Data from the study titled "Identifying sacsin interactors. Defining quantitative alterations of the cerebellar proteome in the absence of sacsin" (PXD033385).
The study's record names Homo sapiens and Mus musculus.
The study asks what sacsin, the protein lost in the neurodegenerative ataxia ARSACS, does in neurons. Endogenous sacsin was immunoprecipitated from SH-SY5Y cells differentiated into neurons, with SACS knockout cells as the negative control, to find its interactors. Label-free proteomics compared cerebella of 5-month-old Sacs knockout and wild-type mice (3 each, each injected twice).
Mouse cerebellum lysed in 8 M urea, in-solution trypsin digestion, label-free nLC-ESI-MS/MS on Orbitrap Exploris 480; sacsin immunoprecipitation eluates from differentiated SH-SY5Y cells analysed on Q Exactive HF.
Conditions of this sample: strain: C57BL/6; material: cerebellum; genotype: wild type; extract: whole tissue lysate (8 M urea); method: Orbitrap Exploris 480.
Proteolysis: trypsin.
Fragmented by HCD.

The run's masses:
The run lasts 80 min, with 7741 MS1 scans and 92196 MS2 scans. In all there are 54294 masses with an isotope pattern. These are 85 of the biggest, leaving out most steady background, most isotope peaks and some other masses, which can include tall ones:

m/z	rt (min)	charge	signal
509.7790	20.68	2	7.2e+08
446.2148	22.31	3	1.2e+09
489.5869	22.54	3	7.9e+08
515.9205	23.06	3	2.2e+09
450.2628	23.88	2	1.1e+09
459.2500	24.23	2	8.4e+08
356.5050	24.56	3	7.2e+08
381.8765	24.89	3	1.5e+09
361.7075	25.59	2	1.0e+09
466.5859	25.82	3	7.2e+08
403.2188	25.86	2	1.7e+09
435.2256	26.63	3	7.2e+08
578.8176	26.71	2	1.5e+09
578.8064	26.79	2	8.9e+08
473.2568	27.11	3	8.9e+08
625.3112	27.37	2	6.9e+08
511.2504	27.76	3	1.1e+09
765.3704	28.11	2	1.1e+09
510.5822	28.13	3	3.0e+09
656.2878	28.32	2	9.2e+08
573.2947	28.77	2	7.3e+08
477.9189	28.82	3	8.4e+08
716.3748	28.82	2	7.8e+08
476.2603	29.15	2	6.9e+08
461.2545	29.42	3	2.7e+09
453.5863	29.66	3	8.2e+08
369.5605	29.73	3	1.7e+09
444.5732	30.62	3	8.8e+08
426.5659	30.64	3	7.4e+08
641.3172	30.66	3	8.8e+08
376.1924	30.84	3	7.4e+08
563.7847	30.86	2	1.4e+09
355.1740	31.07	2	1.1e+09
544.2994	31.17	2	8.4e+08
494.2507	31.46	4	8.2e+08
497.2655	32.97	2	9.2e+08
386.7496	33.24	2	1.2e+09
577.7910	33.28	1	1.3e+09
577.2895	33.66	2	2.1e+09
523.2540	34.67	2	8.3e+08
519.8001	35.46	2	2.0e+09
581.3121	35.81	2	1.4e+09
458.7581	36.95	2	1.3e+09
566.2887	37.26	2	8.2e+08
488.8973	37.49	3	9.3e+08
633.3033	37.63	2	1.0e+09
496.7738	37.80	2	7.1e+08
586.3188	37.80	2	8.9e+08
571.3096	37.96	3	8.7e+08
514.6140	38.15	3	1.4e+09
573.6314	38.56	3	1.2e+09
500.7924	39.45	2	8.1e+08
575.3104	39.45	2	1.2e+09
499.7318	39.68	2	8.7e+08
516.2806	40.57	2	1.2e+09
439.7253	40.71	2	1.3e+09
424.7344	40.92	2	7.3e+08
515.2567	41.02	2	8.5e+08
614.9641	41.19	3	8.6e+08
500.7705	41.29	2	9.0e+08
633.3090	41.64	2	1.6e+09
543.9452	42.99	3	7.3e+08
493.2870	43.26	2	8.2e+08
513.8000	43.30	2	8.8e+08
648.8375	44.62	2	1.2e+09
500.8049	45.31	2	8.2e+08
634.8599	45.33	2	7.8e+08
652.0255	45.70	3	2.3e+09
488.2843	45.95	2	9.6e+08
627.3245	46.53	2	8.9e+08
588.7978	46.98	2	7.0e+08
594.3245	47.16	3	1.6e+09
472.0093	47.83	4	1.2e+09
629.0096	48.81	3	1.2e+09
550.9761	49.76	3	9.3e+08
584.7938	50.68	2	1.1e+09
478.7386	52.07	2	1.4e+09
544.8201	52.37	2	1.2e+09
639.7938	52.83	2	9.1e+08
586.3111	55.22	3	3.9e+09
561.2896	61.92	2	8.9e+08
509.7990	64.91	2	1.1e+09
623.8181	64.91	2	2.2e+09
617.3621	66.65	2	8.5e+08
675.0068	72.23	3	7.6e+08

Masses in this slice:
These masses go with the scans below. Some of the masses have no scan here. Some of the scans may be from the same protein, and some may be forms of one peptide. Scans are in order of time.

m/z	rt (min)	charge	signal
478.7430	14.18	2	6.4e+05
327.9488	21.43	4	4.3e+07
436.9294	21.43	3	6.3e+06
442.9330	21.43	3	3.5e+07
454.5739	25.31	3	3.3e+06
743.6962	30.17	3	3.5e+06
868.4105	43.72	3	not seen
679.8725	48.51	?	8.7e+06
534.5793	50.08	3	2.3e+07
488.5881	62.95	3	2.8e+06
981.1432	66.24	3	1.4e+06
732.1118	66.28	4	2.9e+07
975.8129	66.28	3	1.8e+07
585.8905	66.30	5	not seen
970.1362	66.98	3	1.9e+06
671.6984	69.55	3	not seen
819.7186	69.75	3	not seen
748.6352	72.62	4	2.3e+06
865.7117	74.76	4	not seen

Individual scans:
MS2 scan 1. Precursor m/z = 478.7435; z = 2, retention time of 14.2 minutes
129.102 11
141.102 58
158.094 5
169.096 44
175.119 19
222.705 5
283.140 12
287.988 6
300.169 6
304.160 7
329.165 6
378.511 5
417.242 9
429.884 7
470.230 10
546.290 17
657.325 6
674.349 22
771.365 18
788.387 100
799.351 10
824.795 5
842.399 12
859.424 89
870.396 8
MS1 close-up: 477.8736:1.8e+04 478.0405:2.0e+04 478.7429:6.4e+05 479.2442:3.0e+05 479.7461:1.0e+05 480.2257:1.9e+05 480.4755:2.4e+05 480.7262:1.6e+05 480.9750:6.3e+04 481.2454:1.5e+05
Interpreted peaks:
mz,ion
175.119,y1 +R
304.160,y2 +E
417.242,y3 +I
546.290,y4 +E
674.349,y5 +Q
788.387,y6 +N
859.424,y7 +A
169.096,b2 +PA
283.140,b3 +N
158.094,y1-NH3
657.325,y5-NH3
329.165,y5-NH3²⁺
771.365,y6-NH3
842.399,y7-NH3
141.102,a2
470.230,parent-NH3²⁺
Best hit: PANQEIER
Estimated probability: 99%
Not ruled out: n/a
Source protein: Aconitate hydratase, mitochondrial (Aco2, Q99KI0)

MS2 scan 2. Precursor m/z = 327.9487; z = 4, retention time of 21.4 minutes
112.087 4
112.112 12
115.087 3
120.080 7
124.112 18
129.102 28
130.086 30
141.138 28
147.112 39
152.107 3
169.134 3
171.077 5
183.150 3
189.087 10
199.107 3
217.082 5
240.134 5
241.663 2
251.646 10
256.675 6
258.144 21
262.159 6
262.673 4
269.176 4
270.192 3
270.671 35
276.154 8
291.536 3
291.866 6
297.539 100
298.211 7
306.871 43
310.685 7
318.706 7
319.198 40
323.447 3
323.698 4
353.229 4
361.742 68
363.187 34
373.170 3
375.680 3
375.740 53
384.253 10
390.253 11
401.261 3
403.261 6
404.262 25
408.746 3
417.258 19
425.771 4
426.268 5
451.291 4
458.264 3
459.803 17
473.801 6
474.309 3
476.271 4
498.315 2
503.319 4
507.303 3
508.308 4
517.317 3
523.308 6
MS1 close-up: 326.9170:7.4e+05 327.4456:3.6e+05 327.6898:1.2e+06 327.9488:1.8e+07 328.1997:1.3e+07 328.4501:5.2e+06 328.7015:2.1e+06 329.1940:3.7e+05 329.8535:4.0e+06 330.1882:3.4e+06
Interpreted peaks:
mz,ion
147.112,y1 +K
276.154,y2 +E
363.187,y3 +S
476.271,y4 +L
270.192,b2 +RL
270.671,b4²⁺ +NR
319.198,b5²⁺ +P
375.740,b6²⁺ +L
417.258,b7²⁺ +T[Dehydrated]
473.801,b8²⁺ +L
517.317,b9²⁺ +S
129.102,y1-H2O
130.086,y1-NH3
258.144,y2-H2O
458.264,y4-H2O
523.308,b4-NH3
262.159,b4-NH3²⁺
310.685,b5-NH3²⁺
408.746,b7-NH3²⁺
508.308,b9-H2O²⁺
323.447,parent-H2O⁴⁺
112.087,imm(R-NH3)
Best hit: RLNRPLT[Dehydrated]LSEK
Estimated probability: 90%
Not ruled out: n/a
Source protein: Aconitate hydratase, mitochondrial (Aco2, Q99KI0)

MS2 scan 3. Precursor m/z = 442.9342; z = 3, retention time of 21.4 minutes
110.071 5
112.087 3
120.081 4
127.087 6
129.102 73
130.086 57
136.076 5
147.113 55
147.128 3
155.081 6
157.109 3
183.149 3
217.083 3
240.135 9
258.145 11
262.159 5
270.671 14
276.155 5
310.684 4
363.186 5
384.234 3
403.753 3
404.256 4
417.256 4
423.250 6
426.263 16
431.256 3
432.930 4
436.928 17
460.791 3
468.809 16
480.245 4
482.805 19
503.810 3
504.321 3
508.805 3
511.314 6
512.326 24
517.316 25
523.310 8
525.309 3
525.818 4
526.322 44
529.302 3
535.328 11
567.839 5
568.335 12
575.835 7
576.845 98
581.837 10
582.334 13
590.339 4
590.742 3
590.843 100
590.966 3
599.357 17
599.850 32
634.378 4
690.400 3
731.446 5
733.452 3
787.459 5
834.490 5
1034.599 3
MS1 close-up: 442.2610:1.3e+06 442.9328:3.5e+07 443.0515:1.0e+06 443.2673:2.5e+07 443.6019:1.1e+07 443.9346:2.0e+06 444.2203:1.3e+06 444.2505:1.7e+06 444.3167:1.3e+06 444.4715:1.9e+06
Compared with scan 2, this peptide measures about 18.02 Da heavier. The peaks in common include that scan's b4²⁺, y1, y2 and y3. Shifted by that mass, divided by the ion's charge: that scan's b7²⁺ to 426.263, b8²⁺ to 482.805, b9²⁺ to 526.322.
Interpreted peaks:
mz,ion
147.113,y1 +K
276.155,y2 +E
363.186,y3 +S
690.400,y6 +LTL
787.459,y7 +P
529.302,y9²⁺ +NR
384.234,b3 +RLN
270.671,b4²⁺ +R
426.263,b7²⁺ +PLT
482.805,b8²⁺ +L
526.322,b9²⁺ +S
590.843,b10²⁺ +E
129.102,y1-H2O
130.086,y1-NH3
258.145,y2-H2O
127.087,b2-NH3²⁺
523.310,b4-NH3
262.159,b4-NH3²⁺
310.684,b5-NH3²⁺
733.452,b6-NH3
834.490,b7-NH3
417.256,b7-H2O²⁺
1034.599,b9-NH3
517.316,b9-H2O²⁺
581.837,b10-H2O²⁺
582.334,b10-NH3²⁺
436.928,parent-H2O³⁺
217.083,internal SE
112.087,imm(R-NH3)
Best hit: RLNRPLTLSEK
Estimated probability: 99%
Not ruled out: n/a
Source protein: Aconitate hydratase, mitochondrial (Aco2, Q99KI0)

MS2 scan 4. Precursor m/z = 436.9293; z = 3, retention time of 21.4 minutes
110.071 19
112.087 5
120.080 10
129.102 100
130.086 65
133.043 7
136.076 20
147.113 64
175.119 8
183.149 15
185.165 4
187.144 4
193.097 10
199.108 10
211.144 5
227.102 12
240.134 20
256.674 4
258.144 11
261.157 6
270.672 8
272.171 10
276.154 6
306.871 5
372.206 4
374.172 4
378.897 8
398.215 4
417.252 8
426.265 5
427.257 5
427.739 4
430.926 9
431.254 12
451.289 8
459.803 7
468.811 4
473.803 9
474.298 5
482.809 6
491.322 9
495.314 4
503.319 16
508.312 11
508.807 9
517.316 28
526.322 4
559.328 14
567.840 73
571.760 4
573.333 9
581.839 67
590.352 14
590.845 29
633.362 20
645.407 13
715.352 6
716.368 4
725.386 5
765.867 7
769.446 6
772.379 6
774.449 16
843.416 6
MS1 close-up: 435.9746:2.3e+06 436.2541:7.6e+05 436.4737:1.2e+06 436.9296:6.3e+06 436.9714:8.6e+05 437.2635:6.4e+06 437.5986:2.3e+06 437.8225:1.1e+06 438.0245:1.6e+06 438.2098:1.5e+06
Same neutral mass and time as scan 2, whose b4²⁺, b7²⁺, b8²⁺, b9²⁺ and y2 are here too. So this is probably the same peptide, although on its own this scan gives no match.
Interpreted peaks: -
Best hit: not identified

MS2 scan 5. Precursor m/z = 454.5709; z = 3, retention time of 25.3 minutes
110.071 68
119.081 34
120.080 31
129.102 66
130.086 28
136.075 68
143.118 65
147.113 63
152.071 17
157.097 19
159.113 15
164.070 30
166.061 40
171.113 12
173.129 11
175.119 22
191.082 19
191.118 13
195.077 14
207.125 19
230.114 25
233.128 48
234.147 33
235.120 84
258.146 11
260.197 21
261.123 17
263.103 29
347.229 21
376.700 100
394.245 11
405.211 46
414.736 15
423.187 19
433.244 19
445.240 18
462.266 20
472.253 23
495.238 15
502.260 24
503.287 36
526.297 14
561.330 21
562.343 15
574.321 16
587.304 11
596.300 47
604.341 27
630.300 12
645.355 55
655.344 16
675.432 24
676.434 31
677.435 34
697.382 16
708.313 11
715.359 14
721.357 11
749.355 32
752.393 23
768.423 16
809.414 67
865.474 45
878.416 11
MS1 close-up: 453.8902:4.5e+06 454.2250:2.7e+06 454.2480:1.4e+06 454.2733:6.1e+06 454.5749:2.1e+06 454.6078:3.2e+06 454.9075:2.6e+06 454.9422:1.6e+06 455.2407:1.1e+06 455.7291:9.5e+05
Interpreted peaks:
mz,ion
147.113,y1 +K
234.147,y2 +S
347.229,y3 +L
596.300,y10²⁺
171.113,b2 +GI
715.359,b7
878.416,b8 +Y
129.102,y1-H2O
130.086,y1-NH3
587.304,y10-H2O²⁺
143.118,a2
110.071,imm(H)
136.075,imm(Y)
Best hit: GIGREMAYHLSK
Estimated probability: 99%
Not ruled out: n/a
Source protein: 11-beta-hydroxysteroid dehydrogenase 1 (Hsd11b1, P50172)

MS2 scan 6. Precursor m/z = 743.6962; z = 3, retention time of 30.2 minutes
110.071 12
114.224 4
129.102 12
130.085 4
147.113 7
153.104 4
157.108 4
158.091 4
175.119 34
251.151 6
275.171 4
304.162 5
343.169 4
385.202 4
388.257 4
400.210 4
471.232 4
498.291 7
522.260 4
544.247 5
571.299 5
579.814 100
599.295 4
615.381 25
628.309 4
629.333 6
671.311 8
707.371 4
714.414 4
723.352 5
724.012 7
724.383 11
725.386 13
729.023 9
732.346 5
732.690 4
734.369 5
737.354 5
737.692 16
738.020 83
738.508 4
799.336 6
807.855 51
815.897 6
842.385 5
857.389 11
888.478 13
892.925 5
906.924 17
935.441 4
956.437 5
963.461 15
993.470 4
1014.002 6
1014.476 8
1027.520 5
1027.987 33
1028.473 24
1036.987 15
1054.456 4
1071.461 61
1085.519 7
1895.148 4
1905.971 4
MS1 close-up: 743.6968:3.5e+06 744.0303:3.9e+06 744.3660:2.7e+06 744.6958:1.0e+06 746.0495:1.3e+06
Interpreted peaks:
mz,ion
175.119,y1 +R
304.162,y2 +E
615.381,y5 +VVL
888.478,y8 +GTD
579.814,y10²⁺ +NR
815.897,y14²⁺
1036.987,y18²⁺
343.169,b3 +RGE
471.232,b4 +Q
599.295,b5 +Q
842.385,b7 +GW
956.437,b8 +N
1071.461,b9 +D
671.311,b11²⁺ +NR
807.855,b14²⁺ +GTD
857.389,b15²⁺ +V
906.924,b16²⁺ +V
963.461,b17²⁺ +L
1027.987,b18²⁺ +E
157.108,y1-H2O
158.091,y1-NH3
571.299,y10-NH3²⁺
935.441,y16-NH3²⁺
1028.473,y18-NH3²⁺
799.336,b14-NH3²⁺
737.692,parent-H2O³⁺
738.020,parent-NH3³⁺
Best hit: RGEQQGWNDNRGTDVVLER
Estimated probability: 99%
Not ruled out: n/a
Source protein: Intracellular hyaluronan-binding protein 4 (Habp4, Q9JKS5)

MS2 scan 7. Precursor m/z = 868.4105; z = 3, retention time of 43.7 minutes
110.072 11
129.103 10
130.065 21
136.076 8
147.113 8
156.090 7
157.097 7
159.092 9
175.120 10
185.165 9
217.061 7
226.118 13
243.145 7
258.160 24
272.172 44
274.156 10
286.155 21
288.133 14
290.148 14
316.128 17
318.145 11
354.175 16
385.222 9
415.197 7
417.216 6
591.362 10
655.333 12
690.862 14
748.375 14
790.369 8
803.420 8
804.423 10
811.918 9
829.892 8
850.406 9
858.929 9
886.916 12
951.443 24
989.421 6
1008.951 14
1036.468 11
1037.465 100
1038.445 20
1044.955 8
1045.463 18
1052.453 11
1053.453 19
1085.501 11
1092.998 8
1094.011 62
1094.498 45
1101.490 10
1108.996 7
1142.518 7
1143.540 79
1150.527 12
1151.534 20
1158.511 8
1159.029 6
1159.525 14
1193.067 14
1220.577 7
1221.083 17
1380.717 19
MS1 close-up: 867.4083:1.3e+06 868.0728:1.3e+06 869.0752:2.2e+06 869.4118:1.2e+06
Interpreted peaks:
mz,ion
175.120,y1 +R
272.172,y2 +P
655.333,y12²⁺
748.375,y14²⁺ +GE
829.892,y15²⁺ +Y
886.916,y16²⁺ +N
951.443,y17²⁺ +E
1008.951,y18²⁺ +D
1037.465,y19²⁺ +G
1094.011,y20²⁺ +I
1143.540,y21²⁺ +V
1193.067,y22²⁺ +V
318.145,b2 +W[Dioxidation]V
417.216,b3 +V
1045.463,b19²⁺
1085.501,y20-NH3²⁺
1036.468,b19-H2O²⁺
1092.998,b20-H2O²⁺
290.148,a2
110.072,imm(H)
136.076,imm(Y)
159.092,imm(W)
Best hit: W[Dioxidation]VVIGDENYGEGSSREHAALEPR
Estimated probability: 90%
Not ruled out: n/a
Source protein: Aconitate hydratase, mitochondrial (Aco2, Q99KI0)

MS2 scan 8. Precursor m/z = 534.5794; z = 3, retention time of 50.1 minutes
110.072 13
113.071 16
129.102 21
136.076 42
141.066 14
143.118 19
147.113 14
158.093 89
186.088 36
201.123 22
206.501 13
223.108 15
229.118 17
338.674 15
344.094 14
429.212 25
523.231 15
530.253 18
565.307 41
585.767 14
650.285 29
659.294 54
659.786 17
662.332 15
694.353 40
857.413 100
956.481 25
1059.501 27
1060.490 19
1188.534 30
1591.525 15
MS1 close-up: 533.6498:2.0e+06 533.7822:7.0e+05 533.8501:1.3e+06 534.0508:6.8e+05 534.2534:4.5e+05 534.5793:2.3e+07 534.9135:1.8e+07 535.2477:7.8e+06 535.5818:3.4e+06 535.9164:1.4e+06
Interpreted peaks:
mz,ion
147.113,y1 +K
565.307,y4 +FRD
694.353,y5 +E
857.413,y6 +Y
429.212,y6²⁺
956.481,y7 +V
1059.501,y8 +C
530.253,y8²⁺
1188.534,y9 +E
659.294,y10²⁺ +E
186.088,b2 +NA
129.102,y1-H2O
338.674,y5-H2O²⁺
585.767,y9-H2O²⁺
650.285,y10-H2O²⁺
158.093,a2
201.123,internal VE-CO
229.118,internal VE
136.076,imm(Y)
Best hit: NAVEECVYEFRDK
Estimated probability: 99%
Not ruled out: n/a
Source protein: Heat shock protein 105 kDa (Hsph1, Q61699)

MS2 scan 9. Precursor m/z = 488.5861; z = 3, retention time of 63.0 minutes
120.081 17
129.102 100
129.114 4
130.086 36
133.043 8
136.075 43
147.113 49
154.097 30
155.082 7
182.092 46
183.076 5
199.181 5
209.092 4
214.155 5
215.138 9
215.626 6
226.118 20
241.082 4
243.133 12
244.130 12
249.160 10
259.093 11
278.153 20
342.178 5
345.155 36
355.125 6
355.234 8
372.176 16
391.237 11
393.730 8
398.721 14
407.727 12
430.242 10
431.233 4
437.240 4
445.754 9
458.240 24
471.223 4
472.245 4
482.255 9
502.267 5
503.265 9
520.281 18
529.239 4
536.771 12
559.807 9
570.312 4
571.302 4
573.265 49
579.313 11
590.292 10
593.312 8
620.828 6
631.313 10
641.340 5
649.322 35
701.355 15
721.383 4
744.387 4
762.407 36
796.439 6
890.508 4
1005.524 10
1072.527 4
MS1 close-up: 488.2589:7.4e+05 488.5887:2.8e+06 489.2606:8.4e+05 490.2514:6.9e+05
Interpreted peaks:
mz,ion
147.113,y1 +K
278.153,y2 +M
391.237,y3 +L
520.281,y4 +E
649.322,y5 +E
762.407,y6 +L
890.508,y7 +K
445.754,y7²⁺
1005.524,y8 +D
503.265,y8²⁺
559.807,y9²⁺ +I
641.340,y10²⁺ +Y
183.076,b2 +[Gln->pyro-Glu]-QA
129.102,y1-H2O
130.086,y1-NH3
502.267,y4-H2O
631.313,y5-H2O
744.387,y6-H2O
437.240,y7-NH3²⁺
155.082,a2
372.176,internal LEE
136.075,imm(Y)
Best hit: [Gln->pyro-Glu]-QAYIDKLEELMK
Estimated probability: 99%
Not ruled out: n/a
Source protein: Heat shock protein 105 kDa (Hsph1, Q61699)

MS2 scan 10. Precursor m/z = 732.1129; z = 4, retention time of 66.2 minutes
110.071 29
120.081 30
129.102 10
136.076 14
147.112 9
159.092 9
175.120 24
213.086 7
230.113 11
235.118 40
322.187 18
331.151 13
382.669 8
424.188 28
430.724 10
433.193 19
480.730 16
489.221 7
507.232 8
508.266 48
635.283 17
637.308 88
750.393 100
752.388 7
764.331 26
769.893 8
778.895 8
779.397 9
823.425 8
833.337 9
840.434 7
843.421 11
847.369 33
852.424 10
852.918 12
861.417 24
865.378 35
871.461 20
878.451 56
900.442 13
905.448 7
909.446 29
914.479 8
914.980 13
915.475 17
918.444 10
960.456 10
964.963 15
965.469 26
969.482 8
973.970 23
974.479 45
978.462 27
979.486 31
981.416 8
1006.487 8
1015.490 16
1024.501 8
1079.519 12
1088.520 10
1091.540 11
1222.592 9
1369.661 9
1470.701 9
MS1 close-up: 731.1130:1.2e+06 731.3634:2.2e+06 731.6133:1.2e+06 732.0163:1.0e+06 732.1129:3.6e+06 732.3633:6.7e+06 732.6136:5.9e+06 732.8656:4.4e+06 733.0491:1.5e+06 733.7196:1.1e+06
Interpreted peaks:
mz,ion
175.120,y1 +R
322.187,y2 +F
508.266,y3 +W
637.308,y4 +E
750.393,y5 +I
878.451,y6 +Q
979.486,y7 +T
1222.592,y9 +NE
1369.661,y10 +F
1470.701,y11 +T
861.417,y13²⁺ +NH
974.479,y15²⁺ +LL
235.118,b2 +HP
507.232,b5 +NGT
635.283,b6 +Q
764.331,b7 +E
382.669,b7²⁺
865.378,b8 +T
433.193,b8²⁺
978.462,b9 +I
1091.540,b10 +L
778.895,b14²⁺
852.424,b15²⁺ +F
909.446,b16²⁺ +N
973.970,b17²⁺ +E
1024.501,b18²⁺ +T
1088.520,b19²⁺ +Q
430.724,y6-H2O²⁺
331.151,b3-H2O
489.221,b5-H2O
847.369,b8-H2O
424.188,b8-H2O²⁺
960.456,b9-H2O
480.730,b9-H2O²⁺
769.893,b14-H2O²⁺
843.421,b15-H2O²⁺
900.442,b16-H2O²⁺
964.963,b17-H2O²⁺
965.469,b17-NH3²⁺
1015.490,b18-H2O²⁺
1079.519,b19-H2O²⁺
230.113,internal TQ
110.071,imm(H)
120.081,imm(F)
159.092,imm(W)
779.397,b14²⁺ iso1
852.918,b15²⁺ iso1
Best hit: HPNGTQETILLNHTFNETQIEWFR
Estimated probability: 99%
Not ruled out: n/a
Source protein: Aconitate hydratase, mitochondrial (Aco2, Q99KI0)

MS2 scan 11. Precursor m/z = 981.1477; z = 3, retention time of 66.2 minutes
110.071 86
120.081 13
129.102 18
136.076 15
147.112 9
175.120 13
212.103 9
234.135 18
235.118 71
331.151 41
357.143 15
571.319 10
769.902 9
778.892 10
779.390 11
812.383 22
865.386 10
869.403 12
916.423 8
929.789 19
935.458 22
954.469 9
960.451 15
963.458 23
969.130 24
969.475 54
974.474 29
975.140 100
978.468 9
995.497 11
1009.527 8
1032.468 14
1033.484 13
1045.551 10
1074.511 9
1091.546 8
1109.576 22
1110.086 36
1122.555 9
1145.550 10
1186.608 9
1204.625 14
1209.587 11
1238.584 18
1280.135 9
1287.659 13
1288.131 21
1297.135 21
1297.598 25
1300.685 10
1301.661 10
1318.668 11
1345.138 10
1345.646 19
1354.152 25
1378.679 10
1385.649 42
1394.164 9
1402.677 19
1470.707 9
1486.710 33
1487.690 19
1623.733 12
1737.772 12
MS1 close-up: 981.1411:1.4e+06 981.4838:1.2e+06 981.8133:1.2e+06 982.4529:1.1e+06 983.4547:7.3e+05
Against scan 10, this peptide measures about 16.00 Da heavier. The peaks in common include scan 10's b2, b8, b9, b10, b14²⁺ and y1. Moved by the same mass, divided by the ion's charge: that scan's y7 to 995.497, y9 to 1238.584, y10 to 1385.649, y11 to 1486.710, y13²⁺ to 869.403.
Interpreted peaks:
mz,ion
175.120,y1 +R
995.497,y7
1238.584,y9 +NE
1385.649,y10 +F
1486.710,y11 +T
1623.733,y12 +H
812.383,y12²⁺
1737.772,y13 +N
869.403,y13²⁺
1297.135,y21²⁺
1354.152,y22²⁺ +N
1402.677,y23²⁺ +P
935.458,y23³⁺
235.118,b2 +HP
865.386,b8
978.468,b9 +I
1091.546,b10 +L
1204.625,b11 +L
1318.668,b12 +N
778.892,b14²⁺ +HT
1209.587,b21²⁺
1145.550,y18-NH3²⁺
1288.131,y21-H2O²⁺
1345.138,y22-H2O²⁺
1345.646,y22-NH3²⁺
1394.164,y23-NH3²⁺
331.151,b3-H2O
960.451,b9-H2O
1074.511,b10-NH3
1186.608,b11-H2O
1300.685,b12-H2O
1301.661,b12-NH3
769.902,b14-H2O²⁺
975.140,parent-H2O³⁺
212.103,internal PN
110.071,imm(H)
120.081,imm(F)
779.390,b14²⁺ iso1
Best hit: HPNGTQETILLNHTFNETQIEW[Oxidation]FR
Estimated probability: 70%
Not ruled out: n/a
Source protein: Aconitate hydratase, mitochondrial (Aco2, Q99KI0), if the peptide is right

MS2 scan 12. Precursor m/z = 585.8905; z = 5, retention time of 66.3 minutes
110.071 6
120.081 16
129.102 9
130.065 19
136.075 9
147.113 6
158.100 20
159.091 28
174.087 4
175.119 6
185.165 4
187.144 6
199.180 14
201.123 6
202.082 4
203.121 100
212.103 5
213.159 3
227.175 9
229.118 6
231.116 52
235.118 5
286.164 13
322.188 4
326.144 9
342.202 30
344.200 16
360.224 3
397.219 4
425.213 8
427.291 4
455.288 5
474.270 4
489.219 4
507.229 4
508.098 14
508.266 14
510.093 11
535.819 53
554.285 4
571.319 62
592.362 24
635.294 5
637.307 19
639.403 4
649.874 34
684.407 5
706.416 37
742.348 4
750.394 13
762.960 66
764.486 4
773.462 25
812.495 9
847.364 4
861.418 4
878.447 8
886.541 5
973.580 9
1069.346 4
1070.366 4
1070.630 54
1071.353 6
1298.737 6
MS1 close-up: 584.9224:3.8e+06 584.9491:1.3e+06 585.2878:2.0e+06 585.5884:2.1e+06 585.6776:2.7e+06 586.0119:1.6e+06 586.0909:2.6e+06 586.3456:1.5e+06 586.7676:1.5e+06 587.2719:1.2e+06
Same neutral mass as scan 10, at another charge and at about the same time. Shared peaks include scan 10's b5, b6, y1, y2, y3, y4, y5 and y6.
Interpreted peaks:
mz,ion
175.119,y1 +R
322.188,y2 +F
508.266,y3 +W
637.307,y4 +E
750.394,y5 +I
878.447,y6 +Q
235.118,b2 +HP
507.229,b5 +NGT
635.294,b6 +Q
489.219,b5-H2O
847.364,b8-H2O
110.071,imm(H)
120.081,imm(F)
159.091,imm(W)
Best hit: HPNGTQETILLNHTFNETQIEWFR
Estimated probability: 90%
Not ruled out: n/a
Source protein: Aconitate hydratase, mitochondrial (Aco2, Q99KI0)
Probably mixed in: MVLLDLPSIGSQVVRK, charge 3, m/z 585.68; its peaks: y1 147.113, b2 231.116, b3 344.200, y7 773.462, y8 886.541, y9 973.580, y10 1070.630, y12 1298.737

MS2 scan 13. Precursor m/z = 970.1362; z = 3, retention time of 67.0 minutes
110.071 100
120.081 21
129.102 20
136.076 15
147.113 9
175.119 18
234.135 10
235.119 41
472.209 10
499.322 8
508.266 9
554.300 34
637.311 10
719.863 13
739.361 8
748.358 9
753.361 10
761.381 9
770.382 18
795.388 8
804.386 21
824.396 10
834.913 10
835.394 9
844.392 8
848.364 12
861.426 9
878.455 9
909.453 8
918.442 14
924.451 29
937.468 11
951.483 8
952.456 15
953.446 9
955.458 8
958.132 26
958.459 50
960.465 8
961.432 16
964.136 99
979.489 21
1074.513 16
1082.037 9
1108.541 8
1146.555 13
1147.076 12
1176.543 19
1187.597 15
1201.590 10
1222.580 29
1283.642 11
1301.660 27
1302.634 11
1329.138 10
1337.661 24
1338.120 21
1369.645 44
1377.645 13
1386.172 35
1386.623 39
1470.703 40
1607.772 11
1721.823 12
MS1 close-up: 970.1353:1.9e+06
Relative to scan 12, this peptide measures about 17.03 Da lighter. Shared peaks include scan 12's b2, y1, y3, y4 and y6.
Interpreted peaks:
mz,ion
175.119,y1 +R
508.266,y3 +WF
637.311,y4 +E
878.455,y6 +QI
979.489,y7 +T
1108.541,y8 +E
1222.580,y9 +N
1369.645,y10 +F
1470.703,y11 +T
1607.772,y12 +H
804.386,y12²⁺
1721.823,y13 +N
1201.590,y19²⁺
1337.661,y22²⁺ +NGT
1386.172,y23²⁺ +P
924.451,y23³⁺
235.119,b2 +HP
848.364,b8
961.432,b9 +I
1074.513,b10 +L
1187.597,b11 +L
1301.660,b12 +N
719.863,b13²⁺ +H
770.382,b14²⁺ +T
861.426,y6-NH3
795.388,y12-H2O²⁺
1329.138,y22-NH3²⁺
1377.645,y23-NH3²⁺
472.209,b9-H2O²⁺
1283.642,b12-H2O
761.381,b14-H2O²⁺
834.913,b15-H2O²⁺
835.394,b15-NH3²⁺
964.136,parent-H2O³⁺
110.071,imm(H)
120.081,imm(F)
Best hit: HPNGTQ[Ammonia-loss]ETILLNHTFNETQIEWFR
Estimated probability: 50%
Not ruled out: HPN[Ammonia-loss]GTQETILLNHTFNETQIEWFR 20%
Source protein: Aconitate hydratase, mitochondrial (Aco2, Q99KI0), if the peptide is right

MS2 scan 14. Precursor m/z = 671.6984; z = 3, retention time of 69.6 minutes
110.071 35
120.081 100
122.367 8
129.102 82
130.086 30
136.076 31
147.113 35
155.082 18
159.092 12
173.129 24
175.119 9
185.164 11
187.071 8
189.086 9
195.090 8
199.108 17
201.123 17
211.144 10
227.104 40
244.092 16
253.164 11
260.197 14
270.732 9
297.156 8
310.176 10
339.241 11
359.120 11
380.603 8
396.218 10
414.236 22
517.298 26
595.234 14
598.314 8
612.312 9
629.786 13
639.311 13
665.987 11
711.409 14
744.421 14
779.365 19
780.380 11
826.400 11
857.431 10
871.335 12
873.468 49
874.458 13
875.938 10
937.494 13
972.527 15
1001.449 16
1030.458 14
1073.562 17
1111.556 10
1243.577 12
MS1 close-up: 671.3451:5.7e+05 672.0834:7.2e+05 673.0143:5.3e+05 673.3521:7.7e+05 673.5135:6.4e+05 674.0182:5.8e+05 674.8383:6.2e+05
Interpreted peaks:
mz,ion
147.113,y1 +K
260.197,y2 +L
517.298,y5 +GAE
744.421,y7 +NI
873.468,y8 +E
972.527,y9 +V
1073.562,y10 +T
187.071,b2 +AD
414.236,b4 +KV
598.314,b6 +PS
711.409,b7 +L
129.102,y1-H2O
130.086,y1-NH3
297.156,b3-H2O
396.218,b4-H2O
199.108,b4-NH3²⁺
Best hit: ADKVPSLTQTVENIGAELK
Estimated probability: 99%
Not ruled out: n/a
Source protein: Proton-coupled zinc antiporter SLC30A9, mitochondrial (Slc30a9, Q5IRJ6)

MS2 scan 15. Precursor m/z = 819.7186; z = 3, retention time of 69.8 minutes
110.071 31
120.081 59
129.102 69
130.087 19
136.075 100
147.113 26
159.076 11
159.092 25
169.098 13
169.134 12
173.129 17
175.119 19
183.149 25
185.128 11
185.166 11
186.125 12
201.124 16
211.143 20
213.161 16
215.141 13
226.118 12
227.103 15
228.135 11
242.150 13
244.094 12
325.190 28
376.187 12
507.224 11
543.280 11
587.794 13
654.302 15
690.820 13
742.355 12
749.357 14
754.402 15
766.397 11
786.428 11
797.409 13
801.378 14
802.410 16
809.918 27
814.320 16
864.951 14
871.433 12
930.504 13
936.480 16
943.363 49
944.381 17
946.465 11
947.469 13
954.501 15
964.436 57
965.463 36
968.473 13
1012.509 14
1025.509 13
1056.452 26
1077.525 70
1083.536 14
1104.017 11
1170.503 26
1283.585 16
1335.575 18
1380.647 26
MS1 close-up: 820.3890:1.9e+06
Interpreted peaks:
mz,ion
147.113,y1 +K
376.187,y3 +ND
507.224,y4 +M
654.302,y5 +F
814.320,y6 +C[Carbamidomethyl]
943.363,y7 +E
1056.452,y8 +I
1170.503,y9 +N
1283.585,y10 +L
1380.647,y11 +P
690.820,y11²⁺
964.436,b9
1077.525,b10 +L
587.794,b11²⁺ +P
129.102,y1-H2O
130.087,y1-NH3
325.190,internal PLN
120.081,imm(F)
Best hit: KLMSSNSTDLPLNIEC[Carbamidomethyl]FMNDK
Estimated probability: 99%
Not ruled out: n/a
Source protein: Heat shock protein 105 kDa (Hsph1, Q61699)

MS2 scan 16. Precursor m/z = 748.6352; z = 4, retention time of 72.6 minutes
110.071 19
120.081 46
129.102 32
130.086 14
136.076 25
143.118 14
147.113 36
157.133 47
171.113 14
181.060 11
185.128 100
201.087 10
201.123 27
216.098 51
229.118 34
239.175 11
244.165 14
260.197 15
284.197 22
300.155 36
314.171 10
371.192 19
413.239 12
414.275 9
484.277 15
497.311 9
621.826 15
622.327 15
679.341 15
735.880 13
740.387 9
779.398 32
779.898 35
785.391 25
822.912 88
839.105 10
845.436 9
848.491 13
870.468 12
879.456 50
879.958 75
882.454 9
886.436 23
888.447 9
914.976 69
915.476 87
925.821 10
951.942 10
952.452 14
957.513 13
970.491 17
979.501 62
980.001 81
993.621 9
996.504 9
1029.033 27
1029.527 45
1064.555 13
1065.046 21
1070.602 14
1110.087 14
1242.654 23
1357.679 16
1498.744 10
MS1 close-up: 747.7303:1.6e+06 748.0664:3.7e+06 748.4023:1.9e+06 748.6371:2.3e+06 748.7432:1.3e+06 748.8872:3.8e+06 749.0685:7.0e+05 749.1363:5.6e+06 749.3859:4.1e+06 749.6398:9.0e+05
Interpreted peaks:
mz,ion
147.113,y1 +K
244.165,y2 +P
414.275,y4 +GL
848.491,y8
785.391,b14²⁺
886.436,b16²⁺ +MA
951.942,b17²⁺ +M
129.102,y1-H2O
130.086,y1-NH3
484.277,y5-NH3
888.447,y17-H2O²⁺
120.081,imm(F)
952.452,b17²⁺ iso1
Best hit: LRPDRVAM[Oxidation]QDATAQMAMLQFISSGLPK
Estimated probability: 85%
Not ruled out: n/a
Source protein: Aconitate hydratase, mitochondrial (Aco2, Q99KI0)
Probably mixed in: LAVEALSSLDGDLSGRYYALK, charge 3, m/z 747.73; its peaks: b2 185.128, y2 260.197, b3 284.197, b4 413.239, y8 957.513, y9 1070.602, y11 1242.654, y12 1357.679

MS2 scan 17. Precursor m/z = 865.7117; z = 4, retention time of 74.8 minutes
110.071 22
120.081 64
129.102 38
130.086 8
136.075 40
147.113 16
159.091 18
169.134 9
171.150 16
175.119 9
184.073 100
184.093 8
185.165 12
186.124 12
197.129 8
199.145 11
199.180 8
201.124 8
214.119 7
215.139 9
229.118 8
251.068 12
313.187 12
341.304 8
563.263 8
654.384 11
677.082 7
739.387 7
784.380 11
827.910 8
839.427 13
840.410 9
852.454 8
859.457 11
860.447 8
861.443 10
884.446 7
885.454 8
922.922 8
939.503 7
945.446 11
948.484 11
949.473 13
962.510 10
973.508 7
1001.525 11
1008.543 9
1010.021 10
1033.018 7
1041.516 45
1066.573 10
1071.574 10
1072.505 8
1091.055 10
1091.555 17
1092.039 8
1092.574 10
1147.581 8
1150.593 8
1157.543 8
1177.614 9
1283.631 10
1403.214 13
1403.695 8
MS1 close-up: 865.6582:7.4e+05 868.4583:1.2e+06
Interpreted peaks:
mz,ion
147.113,y1 +K
563.263,y5
839.427,y7 +YI
827.910,y14²⁺
884.446,y15²⁺ +L
948.484,y16²⁺ +Q
1041.516,y17²⁺ +W
1091.055,y18²⁺ +V
1147.581,y19²⁺ +L
199.145,b2 +VV
313.187,b3 +N
654.384,b6 +VEL
1066.573,b19²⁺
129.102,y1-H2O
130.086,y1-NH3
186.124,y2-H2O
852.454,y15-CH4SO²⁺
1033.018,y17-NH3²⁺
962.510,b9-NH3
171.150,a2
136.075,imm(Y)
159.091,imm(W)
1091.555,y18²⁺ iso1
Best hit: VVNVELPVEANLVWQLGRDLLNM[Oxidation]YIETEGK selected as M+2
Estimated probability: 70%
Not ruled out: VVNVELPVEAN[Deamidated]LVWQLGRDLLNM[Oxidation]YIETEGK selected as M+1 20%
Source protein: Heat shock protein 105 kDa (Hsph1, Q61699)

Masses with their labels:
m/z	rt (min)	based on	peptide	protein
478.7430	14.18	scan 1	PANQEIER	Aco2
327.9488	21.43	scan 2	RLNRPLT[Dehydrated]LSEK	Aco2
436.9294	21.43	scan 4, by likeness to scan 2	RLNRPLT[Dehydrated]LSEK	Aco2
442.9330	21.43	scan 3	RLNRPLTLSEK	Aco2
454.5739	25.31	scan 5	GIGREMAYHLSK	Hsd11b1
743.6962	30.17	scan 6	RGEQQGWNDNRGTDVVLER	Habp4
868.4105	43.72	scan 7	W[Dioxidation]VVIGDENYGEGSSREHAALEPR	Aco2
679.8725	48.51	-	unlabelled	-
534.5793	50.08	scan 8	NAVEECVYEFRDK	Hsph1
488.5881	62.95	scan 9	[Gln->pyro-Glu]-QAYIDKLEELMK	Hsph1
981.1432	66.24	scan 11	HPNGTQETILLNHTFNETQIEW[Oxidation]FR (uncertain)	Aco2, if the peptide is right
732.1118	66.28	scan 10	HPNGTQETILLNHTFNETQIEWFR	Aco2
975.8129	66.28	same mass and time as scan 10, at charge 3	HPNGTQETILLNHTFNETQIEWFR	Aco2
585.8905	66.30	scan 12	HPNGTQETILLNHTFNETQIEWFR	Aco2
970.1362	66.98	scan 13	HPNGTQ[Ammonia-loss]ETILLNHTFNETQIEWFR (uncertain)	Aco2, if the peptide is right
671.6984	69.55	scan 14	ADKVPSLTQTVENIGAELK	Slc30a9
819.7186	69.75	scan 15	KLMSSNSTDLPLNIEC[Carbamidomethyl]FMNDK	Hsph1
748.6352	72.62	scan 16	LRPDRVAM[Oxidation]QDATAQMAMLQFISSGLPK	Aco2
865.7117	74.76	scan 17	VVNVELPVEANLVWQLGRDLLNM[Oxidation]YIETEGK selected as M+2 (uncertain)	Hsph1

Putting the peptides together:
- Scans 1, 2, 3, 7, 10, 12 and 16: 5 peptides of Aconitate hydratase, mitochondrial (Aco2, Q99KI0). These scans cover residues 58-68, 77-84, 91-117, 657-679 and 744-767 of its 780 residues. Scans 11 and 13 may belong here too.
- Scans 8, 9, 15 and 17: 4 peptides of Heat shock protein 105 kDa (Hsph1, Q61699). These scans cover residues 275-295, 592-621, 637-649 and 687-698 of its 858 residues.